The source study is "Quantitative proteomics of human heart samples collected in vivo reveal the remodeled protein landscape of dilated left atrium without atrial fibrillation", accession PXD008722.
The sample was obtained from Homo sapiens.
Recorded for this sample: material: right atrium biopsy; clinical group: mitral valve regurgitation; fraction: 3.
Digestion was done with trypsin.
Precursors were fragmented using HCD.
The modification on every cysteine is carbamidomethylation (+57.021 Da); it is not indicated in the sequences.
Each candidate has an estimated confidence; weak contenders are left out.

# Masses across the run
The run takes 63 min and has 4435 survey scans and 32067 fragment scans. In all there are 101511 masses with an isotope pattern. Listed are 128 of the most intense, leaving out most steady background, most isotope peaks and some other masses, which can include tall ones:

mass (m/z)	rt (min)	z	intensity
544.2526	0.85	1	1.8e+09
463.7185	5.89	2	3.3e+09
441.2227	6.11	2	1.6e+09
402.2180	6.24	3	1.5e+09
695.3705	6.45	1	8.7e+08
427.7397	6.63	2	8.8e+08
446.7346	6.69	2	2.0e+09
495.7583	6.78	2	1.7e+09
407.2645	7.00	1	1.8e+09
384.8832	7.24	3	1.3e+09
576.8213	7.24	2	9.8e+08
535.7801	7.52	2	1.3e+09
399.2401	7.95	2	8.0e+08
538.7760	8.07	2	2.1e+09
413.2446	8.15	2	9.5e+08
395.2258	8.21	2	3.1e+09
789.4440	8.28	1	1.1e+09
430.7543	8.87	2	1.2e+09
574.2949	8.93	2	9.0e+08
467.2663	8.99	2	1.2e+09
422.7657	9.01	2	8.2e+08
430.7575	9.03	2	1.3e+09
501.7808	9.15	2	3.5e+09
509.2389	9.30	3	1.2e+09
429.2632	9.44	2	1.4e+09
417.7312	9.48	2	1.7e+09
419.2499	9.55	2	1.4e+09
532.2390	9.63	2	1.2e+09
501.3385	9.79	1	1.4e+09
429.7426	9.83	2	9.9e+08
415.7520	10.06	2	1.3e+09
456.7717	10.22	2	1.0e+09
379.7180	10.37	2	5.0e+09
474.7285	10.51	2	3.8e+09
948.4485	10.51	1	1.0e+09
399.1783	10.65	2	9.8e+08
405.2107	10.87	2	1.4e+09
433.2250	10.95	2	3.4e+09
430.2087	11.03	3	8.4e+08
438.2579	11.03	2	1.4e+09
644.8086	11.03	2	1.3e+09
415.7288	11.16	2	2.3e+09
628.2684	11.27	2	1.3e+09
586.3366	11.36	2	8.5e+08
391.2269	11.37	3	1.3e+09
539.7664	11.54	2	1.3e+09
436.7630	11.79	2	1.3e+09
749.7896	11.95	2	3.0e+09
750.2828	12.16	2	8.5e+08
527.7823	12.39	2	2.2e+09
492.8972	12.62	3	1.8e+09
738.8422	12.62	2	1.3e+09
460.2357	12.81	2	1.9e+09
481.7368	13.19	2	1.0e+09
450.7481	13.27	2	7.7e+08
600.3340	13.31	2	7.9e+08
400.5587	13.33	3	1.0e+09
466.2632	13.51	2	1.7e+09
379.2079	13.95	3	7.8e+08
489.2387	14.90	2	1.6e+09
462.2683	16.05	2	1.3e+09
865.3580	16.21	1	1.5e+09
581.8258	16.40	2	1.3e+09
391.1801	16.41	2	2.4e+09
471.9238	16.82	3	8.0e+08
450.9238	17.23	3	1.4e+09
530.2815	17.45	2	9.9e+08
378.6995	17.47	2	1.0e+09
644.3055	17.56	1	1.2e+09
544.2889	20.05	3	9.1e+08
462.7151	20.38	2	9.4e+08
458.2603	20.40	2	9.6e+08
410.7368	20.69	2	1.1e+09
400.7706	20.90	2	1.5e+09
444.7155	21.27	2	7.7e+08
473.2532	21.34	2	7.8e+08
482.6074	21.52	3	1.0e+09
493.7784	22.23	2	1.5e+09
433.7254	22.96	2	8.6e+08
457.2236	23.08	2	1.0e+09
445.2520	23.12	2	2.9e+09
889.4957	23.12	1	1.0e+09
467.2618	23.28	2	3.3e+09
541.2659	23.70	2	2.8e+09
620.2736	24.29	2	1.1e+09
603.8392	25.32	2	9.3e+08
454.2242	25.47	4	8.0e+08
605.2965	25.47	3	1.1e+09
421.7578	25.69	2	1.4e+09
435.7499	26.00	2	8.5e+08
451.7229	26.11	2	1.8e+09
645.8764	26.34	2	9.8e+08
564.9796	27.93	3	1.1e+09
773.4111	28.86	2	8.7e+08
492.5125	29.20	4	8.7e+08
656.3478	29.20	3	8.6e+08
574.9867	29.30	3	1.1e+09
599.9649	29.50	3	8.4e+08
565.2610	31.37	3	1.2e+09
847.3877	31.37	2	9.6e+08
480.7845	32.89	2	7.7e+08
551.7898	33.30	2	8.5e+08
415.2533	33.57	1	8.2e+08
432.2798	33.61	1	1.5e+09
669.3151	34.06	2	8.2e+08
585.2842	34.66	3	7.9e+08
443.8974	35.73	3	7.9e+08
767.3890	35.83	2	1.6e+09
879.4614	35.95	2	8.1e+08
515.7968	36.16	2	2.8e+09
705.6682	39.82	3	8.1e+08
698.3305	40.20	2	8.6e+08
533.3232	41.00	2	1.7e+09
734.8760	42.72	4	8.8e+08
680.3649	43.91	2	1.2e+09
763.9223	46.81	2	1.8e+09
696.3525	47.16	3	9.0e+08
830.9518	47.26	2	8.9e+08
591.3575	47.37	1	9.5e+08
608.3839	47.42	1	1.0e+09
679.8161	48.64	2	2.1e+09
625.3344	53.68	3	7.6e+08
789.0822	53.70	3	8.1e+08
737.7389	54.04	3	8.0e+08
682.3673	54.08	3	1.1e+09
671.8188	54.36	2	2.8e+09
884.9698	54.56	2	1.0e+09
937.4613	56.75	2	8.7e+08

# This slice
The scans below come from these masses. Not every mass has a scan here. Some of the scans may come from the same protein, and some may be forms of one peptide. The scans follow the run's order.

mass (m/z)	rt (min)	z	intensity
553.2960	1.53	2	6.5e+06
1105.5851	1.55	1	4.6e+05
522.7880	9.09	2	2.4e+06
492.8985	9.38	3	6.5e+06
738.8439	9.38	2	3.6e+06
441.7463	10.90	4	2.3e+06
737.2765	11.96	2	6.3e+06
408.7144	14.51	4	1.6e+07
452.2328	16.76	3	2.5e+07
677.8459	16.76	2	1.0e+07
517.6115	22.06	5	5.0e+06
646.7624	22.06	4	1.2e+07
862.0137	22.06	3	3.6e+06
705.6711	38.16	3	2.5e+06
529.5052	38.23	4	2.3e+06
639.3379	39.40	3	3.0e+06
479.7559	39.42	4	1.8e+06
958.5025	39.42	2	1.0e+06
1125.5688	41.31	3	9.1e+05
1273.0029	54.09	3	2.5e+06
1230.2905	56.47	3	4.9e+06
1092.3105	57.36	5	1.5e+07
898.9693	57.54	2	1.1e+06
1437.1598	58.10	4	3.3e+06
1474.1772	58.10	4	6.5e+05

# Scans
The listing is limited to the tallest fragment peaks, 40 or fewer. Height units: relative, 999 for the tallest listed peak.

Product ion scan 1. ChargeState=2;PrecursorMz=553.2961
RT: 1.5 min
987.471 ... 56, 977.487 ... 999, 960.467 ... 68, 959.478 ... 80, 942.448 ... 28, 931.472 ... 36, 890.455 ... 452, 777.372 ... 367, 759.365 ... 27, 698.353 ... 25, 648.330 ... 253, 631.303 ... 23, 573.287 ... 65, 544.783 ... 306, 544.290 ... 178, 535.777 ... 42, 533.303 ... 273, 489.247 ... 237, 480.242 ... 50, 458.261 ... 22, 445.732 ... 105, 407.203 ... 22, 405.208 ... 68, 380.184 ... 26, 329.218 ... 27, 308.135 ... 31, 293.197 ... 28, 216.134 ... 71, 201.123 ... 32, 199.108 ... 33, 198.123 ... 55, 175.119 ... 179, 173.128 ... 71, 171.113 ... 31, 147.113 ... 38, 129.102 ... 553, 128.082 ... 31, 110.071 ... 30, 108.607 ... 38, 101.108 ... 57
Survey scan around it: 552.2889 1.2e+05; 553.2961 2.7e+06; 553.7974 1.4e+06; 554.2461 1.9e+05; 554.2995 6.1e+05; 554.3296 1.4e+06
Peaks accounted for: 101.11 a1; 173.13 internal-SL-CO; 175.12 y1; 198.12 b2-H2O; 199.11 b2-NH3; 201.12 internal-SL; 216.13 b2; 329.22 b3; 380.18 y6-H2O(2+); 405.21 y3; 445.73 y7(2+); 458.26 b4; 480.24 y8-H2O(2+); 489.25 y8(2+); 533.30 y4; 544.29 precursor-H2O(2+); 544.78 precursor-NH3(2+); 573.29 b5; 631.30 y5-NH3; 648.33 y5; 759.37 y6-H2O; 777.37 y6; 890.46 y7; 931.47 b8; 959.48 y8-H2O; 960.47 y8-NH3; 977.49 y8
Candidate sequences:
1. KSLEDKTER 99%
Protein: Prothrombin (F2, P00734)

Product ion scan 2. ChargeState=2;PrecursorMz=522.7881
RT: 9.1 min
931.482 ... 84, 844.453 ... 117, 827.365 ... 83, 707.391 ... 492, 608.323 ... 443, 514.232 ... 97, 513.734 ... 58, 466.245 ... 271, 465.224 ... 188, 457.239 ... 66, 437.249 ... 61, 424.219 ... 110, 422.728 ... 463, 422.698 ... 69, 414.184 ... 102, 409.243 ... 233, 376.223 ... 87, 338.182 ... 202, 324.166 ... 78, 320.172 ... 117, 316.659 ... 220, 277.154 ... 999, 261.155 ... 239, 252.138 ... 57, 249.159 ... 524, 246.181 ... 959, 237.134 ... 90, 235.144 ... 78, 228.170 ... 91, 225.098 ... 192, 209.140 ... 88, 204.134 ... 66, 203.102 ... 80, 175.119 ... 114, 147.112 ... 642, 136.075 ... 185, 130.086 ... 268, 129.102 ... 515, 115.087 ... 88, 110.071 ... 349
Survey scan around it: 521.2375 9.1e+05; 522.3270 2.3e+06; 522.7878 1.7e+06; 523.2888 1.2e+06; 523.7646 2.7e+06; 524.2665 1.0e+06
Peaks accounted for: 110.07 immonium H; 129.10 y1-H2O; 130.09 y1-NH3; 147.11 y1; 209.14 internal-HV-CO; 225.10 internal-SH; 228.17 y2-H2O; 237.13 internal-HV; 246.18 y2; 320.17 b3-H2O; 324.17 internal-SHV; 338.18 b3; 422.73 y8(2+); 437.25 b4; 457.24 y9-H2O(2+); 466.25 y9(2+); 608.32 y6; 707.39 y7; 844.45 y8; 931.48 y9
Candidate sequences:
1. ISHVSTSSVK 99%
Protein: Phosphatidylinositol 3,4,5-trisphosphate 5-phosphatase 2 (INPPL1, O15357)

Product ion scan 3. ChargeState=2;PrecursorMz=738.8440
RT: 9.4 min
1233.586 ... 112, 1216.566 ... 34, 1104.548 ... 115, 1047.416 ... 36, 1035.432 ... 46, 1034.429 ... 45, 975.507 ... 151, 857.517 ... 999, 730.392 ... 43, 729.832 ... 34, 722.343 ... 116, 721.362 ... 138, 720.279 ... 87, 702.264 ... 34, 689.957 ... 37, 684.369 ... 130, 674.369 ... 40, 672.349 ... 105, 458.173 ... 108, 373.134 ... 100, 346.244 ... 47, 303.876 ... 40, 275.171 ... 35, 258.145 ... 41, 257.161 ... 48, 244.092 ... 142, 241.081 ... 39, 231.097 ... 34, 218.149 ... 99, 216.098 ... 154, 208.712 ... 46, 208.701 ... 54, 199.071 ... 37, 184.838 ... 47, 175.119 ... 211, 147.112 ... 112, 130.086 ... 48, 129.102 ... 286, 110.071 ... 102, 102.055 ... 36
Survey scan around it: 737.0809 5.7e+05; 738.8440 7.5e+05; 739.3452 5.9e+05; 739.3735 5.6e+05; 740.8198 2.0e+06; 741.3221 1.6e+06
Peaks accounted for: 102.06 immonium E; 129.10 y1-H2O; 130.09 y1-NH3; 147.11 y1; 216.10 a2; 218.15 y2; 244.09 b2; 346.24 y3; 373.13 b3; 729.83 precursor-H2O(2+); 975.51 y9; 1104.55 y10; 1216.57 y11-NH3; 1233.59 y11
Candidate sequences:
1. NEEEGNSEEIKAK 99%
Protein: CAAX prenyl protease 1 homolog (ZMPSTE24, O75844)

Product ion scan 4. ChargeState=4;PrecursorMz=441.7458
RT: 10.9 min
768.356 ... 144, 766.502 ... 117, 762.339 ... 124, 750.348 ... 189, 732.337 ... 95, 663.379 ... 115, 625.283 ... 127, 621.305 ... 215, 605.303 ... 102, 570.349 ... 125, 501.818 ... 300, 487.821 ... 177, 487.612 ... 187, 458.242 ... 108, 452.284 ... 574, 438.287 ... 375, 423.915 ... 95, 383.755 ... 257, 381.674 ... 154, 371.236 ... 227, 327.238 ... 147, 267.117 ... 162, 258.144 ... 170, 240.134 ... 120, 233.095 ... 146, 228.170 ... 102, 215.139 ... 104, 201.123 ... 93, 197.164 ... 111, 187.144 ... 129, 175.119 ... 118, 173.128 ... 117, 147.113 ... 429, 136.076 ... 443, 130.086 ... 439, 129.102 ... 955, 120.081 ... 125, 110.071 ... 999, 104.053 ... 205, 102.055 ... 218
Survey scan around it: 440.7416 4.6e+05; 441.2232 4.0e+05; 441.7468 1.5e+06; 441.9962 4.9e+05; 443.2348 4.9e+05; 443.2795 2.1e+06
Peaks accounted for: 102.06 immonium E; 110.07 immonium H; 129.10 y1-H2O; 130.09 y1-NH3; 136.08 immonium Y; 147.11 y1; 258.14 y2-H2O; 381.67 y6(2+); 383.76 b6(2+); 452.28 b7(2+); 501.82 b8(2+); 570.35 b9(2+); 625.28 y5; 663.38 b11(2+); 762.34 y6; 766.50 b6
Candidate sequences:
1. RRVLLQHVHEGYEK 90%
Protein: E3 ubiquitin-protein ligase ARIH1 (ARIH1, Q9Y4X5)

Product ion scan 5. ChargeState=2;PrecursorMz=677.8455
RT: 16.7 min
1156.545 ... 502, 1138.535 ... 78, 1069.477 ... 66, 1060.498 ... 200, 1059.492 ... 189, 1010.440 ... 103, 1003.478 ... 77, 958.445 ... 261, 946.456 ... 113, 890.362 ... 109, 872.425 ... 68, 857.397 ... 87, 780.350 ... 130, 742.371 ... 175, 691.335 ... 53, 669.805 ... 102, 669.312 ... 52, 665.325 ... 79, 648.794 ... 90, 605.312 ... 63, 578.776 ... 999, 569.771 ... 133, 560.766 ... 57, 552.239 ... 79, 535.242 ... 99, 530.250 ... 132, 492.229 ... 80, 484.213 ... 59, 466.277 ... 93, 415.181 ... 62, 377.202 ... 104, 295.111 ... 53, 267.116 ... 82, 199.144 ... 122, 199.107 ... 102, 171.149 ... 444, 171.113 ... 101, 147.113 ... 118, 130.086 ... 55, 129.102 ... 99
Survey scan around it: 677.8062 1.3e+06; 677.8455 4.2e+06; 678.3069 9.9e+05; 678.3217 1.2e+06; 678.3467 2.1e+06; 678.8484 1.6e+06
Peaks accounted for: 129.10 y1-H2O; 130.09 y1-NH3; 147.11 y1; 171.11 internal-PT-CO; 171.15 a2; 199.11 internal-PT; 199.14 b2; 377.20 y3; 415.18 internal-PTTD; 492.23 y4; 530.25 y9(2+); 552.24 internal-PTTDH; 569.77 y10-H2O(2+); 578.78 y10(2+); 605.31 y5; 665.33 internal-PTTDHI; 742.37 y6; 857.40 y7; 958.45 y8; 1059.49 y9; 1060.50 y9 M+1; 1138.54 y10-H2O; 1156.55 y10
Candidate sequences:
1. VVPTTDHIDTEK 99%
Protein: TIP41-like protein (TIPRL, O75663)

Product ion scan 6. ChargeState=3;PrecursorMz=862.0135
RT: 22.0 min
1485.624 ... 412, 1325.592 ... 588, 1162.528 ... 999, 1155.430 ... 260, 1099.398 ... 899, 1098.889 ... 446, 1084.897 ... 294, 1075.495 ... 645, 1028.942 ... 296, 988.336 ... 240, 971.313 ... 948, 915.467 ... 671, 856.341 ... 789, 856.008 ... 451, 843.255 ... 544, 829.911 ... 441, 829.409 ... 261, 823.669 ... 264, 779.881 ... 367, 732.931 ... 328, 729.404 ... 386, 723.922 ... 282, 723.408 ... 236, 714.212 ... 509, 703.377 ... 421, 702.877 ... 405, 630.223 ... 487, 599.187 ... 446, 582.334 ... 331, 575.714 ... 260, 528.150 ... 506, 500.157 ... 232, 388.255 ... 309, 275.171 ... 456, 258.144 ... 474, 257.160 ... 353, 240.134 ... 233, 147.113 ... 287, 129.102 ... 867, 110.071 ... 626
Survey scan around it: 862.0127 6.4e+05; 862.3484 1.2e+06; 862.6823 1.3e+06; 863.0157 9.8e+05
Peaks accounted for: 110.07 immonium H; 129.10 y1-H2O; 147.11 y1; 257.16 y2-H2O; 258.14 y2-NH3; 275.17 y2; 388.26 y3; 500.16 a4; 528.15 b4; 582.33 y5; 599.19 b5; 630.22 b10(2+); 714.21 b6; 729.40 y6; 823.67 y20(3+); 843.26 b7; 856.01 precursor-H2O(3+); 856.34 precursor-NH3(3+); 915.47 y8; 971.31 b8; 1028.94 y17(2+); 1075.50 y9; 1098.89 b18(2+); 1099.40 b18(2+) M+1; 1155.43 b19(2+); 1162.53 y10; 1325.59 y11; 1485.62 y12
Candidate sequences:
1. DCDHADEQKCYSCGEFGHIQK 99%
Protein: CCHC-type zinc finger nucleic acid binding protein (CNBP, P62633)

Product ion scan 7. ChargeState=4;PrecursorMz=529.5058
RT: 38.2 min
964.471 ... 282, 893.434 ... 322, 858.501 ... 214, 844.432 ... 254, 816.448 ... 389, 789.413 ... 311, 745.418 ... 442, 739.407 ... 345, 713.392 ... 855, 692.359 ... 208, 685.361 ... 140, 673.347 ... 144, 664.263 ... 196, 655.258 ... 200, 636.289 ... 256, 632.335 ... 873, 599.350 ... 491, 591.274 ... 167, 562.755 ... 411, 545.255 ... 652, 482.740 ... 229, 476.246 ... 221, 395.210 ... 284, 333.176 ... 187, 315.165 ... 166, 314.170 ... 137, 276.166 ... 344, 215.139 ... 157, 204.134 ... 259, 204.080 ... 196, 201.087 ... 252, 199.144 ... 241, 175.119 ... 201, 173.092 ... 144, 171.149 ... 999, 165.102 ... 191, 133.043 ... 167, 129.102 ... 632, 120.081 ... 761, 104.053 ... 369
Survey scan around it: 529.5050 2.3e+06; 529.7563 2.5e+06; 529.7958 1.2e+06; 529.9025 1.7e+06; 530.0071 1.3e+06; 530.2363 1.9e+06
Peaks accounted for: 104.05 immonium M; 120.08 immonium F; 129.10 y1-H2O; 133.04 immonium C(cam); 204.13 y2; 215.14 internal-IT; 315.17 y3-H2O; 333.18 y3; 482.74 y9(2+); 545.26 y5; 562.76 y10(2+); 599.35 b5; 636.29 y11(2+); 673.35 y6; 713.39 b6; 844.43 b7; 893.43 y8; 964.47 y9
Candidate sequences:
1. IRITDNMFCAGYKPDEGK 99%
Protein: Prothrombin (F2, P00734)

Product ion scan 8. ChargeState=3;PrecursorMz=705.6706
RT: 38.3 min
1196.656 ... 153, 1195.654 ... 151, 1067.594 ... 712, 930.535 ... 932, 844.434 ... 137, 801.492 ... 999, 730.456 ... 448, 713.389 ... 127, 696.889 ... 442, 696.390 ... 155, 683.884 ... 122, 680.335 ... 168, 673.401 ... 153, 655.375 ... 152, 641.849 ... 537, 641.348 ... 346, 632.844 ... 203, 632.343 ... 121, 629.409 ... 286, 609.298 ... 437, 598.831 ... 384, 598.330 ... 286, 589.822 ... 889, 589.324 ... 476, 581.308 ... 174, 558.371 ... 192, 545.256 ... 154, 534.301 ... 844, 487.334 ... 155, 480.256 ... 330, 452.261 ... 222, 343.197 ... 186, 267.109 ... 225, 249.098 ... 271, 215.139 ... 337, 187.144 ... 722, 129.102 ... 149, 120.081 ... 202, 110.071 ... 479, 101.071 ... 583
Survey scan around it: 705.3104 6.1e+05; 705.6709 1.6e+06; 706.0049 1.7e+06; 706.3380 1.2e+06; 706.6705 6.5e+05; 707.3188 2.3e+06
Same neutral mass as scan 7, at another charge and at about the same time. Shared peaks include scan 7's b6, b7 and y5.
Peaks accounted for: 120.08 immonium F; 129.10 y1-H2O; 545.26 y5; 713.39 b6; 844.43 b7
Candidate sequences:
1. IRITDNMFCAGYKPDEGK 60%
2. anything else 40%
Protein: Prothrombin (F2, P00734), if the peptide is right

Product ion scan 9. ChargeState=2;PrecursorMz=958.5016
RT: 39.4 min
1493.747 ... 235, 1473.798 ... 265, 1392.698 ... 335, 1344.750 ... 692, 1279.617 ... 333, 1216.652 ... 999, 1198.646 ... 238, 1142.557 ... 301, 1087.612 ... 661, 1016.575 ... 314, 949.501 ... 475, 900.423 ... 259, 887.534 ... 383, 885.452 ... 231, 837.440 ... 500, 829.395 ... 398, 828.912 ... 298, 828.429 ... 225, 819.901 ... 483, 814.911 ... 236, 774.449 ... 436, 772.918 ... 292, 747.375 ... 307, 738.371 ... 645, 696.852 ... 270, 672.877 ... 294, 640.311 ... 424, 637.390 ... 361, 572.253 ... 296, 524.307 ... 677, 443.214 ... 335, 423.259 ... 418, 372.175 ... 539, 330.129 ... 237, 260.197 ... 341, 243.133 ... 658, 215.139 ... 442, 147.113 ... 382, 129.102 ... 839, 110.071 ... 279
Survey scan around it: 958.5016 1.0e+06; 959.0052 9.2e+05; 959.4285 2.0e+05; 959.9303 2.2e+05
Peaks accounted for: 110.07 immonium H; 129.10 y1-H2O; 147.11 y1; 215.14 a2; 243.13 b2; 260.20 y2; 330.13 internal-EEA; 372.18 b3; 423.26 y3; 443.21 b4; 524.31 y4; 572.25 b5; 637.39 y5; 640.31 b11(2+); 672.88 y11(2+); 696.85 b12(2+); 738.37 b13-H2O(2+); 747.38 b13(2+); 772.92 y13(2+); 774.45 y6; 819.90 b14-H2O(2+); 828.43 y14-H2O(2+); 828.91 b14(2+); 829.40 b7; 837.44 y14(2+); 885.45 b15(2+); 887.53 y7; 900.42 b8; 949.50 precursor-H2O(2+); 1016.58 y8; 1087.61 y9; 1142.56 b10; 1198.65 y10-H2O; 1216.65 y10; 1279.62 b11; 1344.75 y11; 1392.70 b12; 1473.80 y12; 1493.75 b13
Candidate sequences:
1. LEEAEKEAELHLTYLK 99%
Protein: RING finger protein 214 (RNF214, Q8ND24)

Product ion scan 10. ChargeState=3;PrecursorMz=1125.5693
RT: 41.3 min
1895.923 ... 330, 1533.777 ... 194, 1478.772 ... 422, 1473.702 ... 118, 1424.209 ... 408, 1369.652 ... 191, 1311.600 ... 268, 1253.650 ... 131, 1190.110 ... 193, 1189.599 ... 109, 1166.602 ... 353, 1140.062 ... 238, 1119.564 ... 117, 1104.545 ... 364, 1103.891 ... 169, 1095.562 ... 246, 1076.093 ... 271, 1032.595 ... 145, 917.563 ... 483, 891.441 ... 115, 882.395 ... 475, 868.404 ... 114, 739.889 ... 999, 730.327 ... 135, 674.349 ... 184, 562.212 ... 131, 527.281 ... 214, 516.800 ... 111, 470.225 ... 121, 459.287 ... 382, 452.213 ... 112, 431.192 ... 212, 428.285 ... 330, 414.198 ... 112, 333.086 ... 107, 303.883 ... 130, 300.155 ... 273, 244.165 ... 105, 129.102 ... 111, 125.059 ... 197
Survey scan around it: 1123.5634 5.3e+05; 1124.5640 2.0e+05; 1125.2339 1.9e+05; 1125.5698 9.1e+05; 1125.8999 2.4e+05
Peaks accounted for: 129.10 y1-H2O; 300.16 b3; 414.20 internal-GELN; 428.29 y4; 459.29 y8(2+); 470.23 internal-PEDK; 516.80 y9(2+); 527.28 b5; 562.21 internal-PYADD; 739.89 y13(2+); 868.40 b8; 891.44 y16(2+); 917.56 y8; 1032.60 y9; 1095.56 b10; 1104.55 y20(2+); 1119.56 precursor-NH3(3+); 1140.06 y21(2+); 1166.60 b11; 1189.60 y22(2+); 1190.11 y22(2+) M+1; 1253.65 y23(2+); 1424.21 y26(2+); 1473.70 b27(2+); 1478.77 y13; 1895.92 b18
Candidate sequences:
1. IGELNPEDKVAPTVETSDPYADDPVRHPALK selected as M+1 90%
Protein: Sulfite oxidase, mitochondrial (SUOX, P51687)

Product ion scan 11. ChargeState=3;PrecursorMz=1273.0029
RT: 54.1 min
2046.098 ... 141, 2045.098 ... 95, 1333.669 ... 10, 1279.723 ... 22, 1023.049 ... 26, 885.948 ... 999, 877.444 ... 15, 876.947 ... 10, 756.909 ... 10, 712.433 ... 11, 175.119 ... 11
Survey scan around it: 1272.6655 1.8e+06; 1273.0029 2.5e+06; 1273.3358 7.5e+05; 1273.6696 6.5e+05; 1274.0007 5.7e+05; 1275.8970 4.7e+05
Peaks accounted for: nothing assigned
Candidate sequences: no peptide assigned

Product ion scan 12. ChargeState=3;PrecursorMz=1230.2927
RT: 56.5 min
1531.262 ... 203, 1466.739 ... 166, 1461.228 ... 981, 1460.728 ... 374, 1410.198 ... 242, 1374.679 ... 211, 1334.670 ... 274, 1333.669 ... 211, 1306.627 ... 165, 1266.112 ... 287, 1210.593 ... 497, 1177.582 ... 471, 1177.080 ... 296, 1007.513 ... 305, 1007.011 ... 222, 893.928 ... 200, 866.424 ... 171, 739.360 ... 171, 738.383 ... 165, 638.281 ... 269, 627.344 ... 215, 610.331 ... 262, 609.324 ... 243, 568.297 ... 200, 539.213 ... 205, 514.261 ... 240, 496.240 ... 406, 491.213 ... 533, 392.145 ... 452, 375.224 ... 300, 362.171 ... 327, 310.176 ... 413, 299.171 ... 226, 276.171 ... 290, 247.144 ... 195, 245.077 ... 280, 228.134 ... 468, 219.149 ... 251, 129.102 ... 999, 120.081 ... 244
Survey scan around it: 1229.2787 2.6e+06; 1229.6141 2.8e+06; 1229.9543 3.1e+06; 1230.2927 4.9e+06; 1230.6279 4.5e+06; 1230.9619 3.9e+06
Peaks accounted for: 120.08 immonium F; 228.13 b2; 299.17 b3; 375.22 y3; 514.26 b5; 627.34 b6; 738.38 b7-H2O; 739.36 b7-NH3; 1210.59 y20(2+); 1266.11 y21-NH3(2+); 1374.68 y23(2+); 1410.20 y24(2+); 1466.74 y25(2+); 1531.26 y26(2+)
Candidate sequences:
1. LNATNIELATVQPGQNFHM(ox)FTKEELEEVIKDI selected as M+1 60%
2. LNATNIELATVQP(ox)GQNFHMFTKEELEEVIKDI selected as M+1 25%
Same sequence; the site is what is uncertain.
Protein: Proteasome subunit alpha type-5 (PSMA5, P28066)

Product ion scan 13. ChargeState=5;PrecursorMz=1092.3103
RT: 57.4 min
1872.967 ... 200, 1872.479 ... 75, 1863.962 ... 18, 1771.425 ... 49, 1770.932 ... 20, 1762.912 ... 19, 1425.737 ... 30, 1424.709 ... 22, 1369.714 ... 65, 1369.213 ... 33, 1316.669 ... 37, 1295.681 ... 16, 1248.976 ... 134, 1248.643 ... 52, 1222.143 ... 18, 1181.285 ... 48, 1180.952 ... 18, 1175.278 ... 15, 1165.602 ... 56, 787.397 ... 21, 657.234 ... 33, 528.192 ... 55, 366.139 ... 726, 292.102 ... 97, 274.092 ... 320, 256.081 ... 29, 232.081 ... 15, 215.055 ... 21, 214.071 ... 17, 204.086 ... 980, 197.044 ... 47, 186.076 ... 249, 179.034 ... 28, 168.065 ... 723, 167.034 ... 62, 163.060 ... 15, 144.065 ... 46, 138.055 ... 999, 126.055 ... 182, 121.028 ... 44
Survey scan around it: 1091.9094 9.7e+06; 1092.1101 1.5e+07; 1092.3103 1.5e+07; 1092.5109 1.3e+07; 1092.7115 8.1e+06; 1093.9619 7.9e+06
Peaks accounted for: nothing assigned
Candidate sequences: no reliable match

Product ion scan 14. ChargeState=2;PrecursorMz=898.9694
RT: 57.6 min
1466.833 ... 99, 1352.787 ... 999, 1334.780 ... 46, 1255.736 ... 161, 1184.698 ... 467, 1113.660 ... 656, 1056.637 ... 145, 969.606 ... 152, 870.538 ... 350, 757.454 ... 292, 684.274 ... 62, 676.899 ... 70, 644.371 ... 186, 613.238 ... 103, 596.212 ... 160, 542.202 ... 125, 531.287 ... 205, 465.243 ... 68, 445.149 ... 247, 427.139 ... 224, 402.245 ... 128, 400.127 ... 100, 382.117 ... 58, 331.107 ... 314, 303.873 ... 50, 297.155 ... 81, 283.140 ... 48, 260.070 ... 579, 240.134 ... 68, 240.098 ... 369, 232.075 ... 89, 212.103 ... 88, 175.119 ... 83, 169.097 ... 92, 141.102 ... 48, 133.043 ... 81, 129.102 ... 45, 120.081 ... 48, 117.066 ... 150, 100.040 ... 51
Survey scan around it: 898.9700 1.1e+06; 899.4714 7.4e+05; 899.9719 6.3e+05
Peaks accounted for: 100.04 b1; 133.04 immonium C(cam); 141.10 internal-PA-CO; 169.10 internal-PA; 175.12 y1; 212.10 internal-NP; 232.08 a2; 240.13 internal-PAA; 260.07 b2; 283.14 internal-ANP; 297.16 internal-PAAG; 331.11 b3; 402.25 y3; 427.14 b4-H2O; 445.15 b4; 531.29 y4; 542.20 b5; 596.21 b6-NH3; 613.24 b6; 644.37 y5; 676.90 y13(2+); 684.27 b7; 757.45 y6; 870.54 y7; 969.61 y8; 1056.64 y9; 1113.66 y10; 1184.70 y11; 1255.74 y12; 1334.78 y13-H2O; 1352.79 y13; 1466.83 y14
Candidate sequences:
1. (fo)-ACANPAAGSVILLENLR 85%
2. anything else 15%
Protein: Phosphoglycerate kinase 1 (PGK1, P00558)

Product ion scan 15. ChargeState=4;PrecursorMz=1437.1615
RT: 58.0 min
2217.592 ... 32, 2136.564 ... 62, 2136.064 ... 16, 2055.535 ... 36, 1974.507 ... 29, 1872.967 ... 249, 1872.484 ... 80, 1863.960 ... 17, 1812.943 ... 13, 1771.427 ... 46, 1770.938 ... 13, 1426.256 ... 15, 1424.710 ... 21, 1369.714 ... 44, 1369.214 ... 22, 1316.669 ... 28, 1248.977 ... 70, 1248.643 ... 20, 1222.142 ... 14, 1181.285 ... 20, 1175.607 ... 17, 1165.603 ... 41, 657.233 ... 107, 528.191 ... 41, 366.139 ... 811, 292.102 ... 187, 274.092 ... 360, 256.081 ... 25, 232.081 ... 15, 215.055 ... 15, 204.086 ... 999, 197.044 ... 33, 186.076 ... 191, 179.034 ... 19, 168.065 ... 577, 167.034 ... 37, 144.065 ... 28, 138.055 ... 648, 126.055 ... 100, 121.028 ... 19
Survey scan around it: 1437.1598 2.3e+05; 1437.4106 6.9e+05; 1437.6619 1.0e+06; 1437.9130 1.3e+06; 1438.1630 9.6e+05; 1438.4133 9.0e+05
Peaks accounted for: nothing assigned
Candidate sequences: no peptide assigned

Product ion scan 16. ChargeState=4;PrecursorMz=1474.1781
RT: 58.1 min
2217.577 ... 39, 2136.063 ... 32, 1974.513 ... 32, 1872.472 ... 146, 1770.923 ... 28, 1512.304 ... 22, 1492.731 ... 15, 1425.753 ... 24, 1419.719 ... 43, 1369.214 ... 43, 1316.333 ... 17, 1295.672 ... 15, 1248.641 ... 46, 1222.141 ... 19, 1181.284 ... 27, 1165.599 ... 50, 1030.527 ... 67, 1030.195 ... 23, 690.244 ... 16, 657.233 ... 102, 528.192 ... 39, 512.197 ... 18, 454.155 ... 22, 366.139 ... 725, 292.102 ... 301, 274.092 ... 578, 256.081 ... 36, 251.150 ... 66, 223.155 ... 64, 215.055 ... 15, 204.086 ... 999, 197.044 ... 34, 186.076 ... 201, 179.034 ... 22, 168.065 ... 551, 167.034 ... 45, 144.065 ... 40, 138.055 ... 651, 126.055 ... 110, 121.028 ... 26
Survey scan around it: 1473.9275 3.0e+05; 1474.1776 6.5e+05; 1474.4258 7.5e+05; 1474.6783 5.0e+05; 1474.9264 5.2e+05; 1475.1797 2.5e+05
Peaks accounted for: nothing assigned
Candidate sequences: unidentified

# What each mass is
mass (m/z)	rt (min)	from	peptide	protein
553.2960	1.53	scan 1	KSLEDKTER	F2
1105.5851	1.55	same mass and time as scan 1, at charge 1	KSLEDKTER	F2
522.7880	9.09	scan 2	ISHVSTSSVK	INPPL1
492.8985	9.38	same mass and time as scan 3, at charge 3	NEEEGNSEEIKAK	ZMPSTE24
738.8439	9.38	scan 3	NEEEGNSEEIKAK	ZMPSTE24
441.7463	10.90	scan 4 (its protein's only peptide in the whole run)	RRVLLQHVHEGYEK	ARIH1 (rests on one peptide)
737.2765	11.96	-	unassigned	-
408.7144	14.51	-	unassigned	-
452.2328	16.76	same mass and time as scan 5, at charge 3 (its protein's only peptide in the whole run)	VVPTTDHIDTEK	TIPRL (rests on one peptide)
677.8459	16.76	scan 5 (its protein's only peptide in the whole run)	VVPTTDHIDTEK	TIPRL (rests on one peptide)
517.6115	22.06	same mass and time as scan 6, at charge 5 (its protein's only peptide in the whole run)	DCDHADEQKCYSCGEFGHIQK	CNBP (rests on one peptide)
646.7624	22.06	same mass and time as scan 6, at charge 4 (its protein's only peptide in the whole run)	DCDHADEQKCYSCGEFGHIQK	CNBP (rests on one peptide)
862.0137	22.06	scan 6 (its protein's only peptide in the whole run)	DCDHADEQKCYSCGEFGHIQK	CNBP (rests on one peptide)
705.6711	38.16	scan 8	IRITDNMFCAGYKPDEGK (uncertain)	F2, if the peptide is right
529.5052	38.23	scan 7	IRITDNMFCAGYKPDEGK	F2
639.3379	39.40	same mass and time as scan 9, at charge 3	LEEAEKEAELHLTYLK	RNF214
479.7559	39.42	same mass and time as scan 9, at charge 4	LEEAEKEAELHLTYLK	RNF214
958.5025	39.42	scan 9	LEEAEKEAELHLTYLK	RNF214
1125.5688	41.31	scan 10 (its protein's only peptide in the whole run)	IGELNPEDKVAPTVETSDPYADDPVRHPALK selected as M+1	SUOX (rests on one peptide)
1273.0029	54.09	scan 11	unassigned	-
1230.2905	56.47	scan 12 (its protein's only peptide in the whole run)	LNATNIELATVQPGQNFHM(ox)FTKEELEEVIKDI selected as M+1 (site uncertain)	PSMA5 (rests on one peptide)
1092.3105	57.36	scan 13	unassigned	-
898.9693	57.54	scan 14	(fo)-ACANPAAGSVILLENLR	PGK1
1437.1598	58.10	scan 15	unassigned	-
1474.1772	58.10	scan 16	unassigned	-

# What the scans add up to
- Scans 1 and 7: 2 peptides of Prothrombin (F2, P00734). These scans cover residues 345-353 and 542-559 of its 622 residues. Scan 8 may belong here too.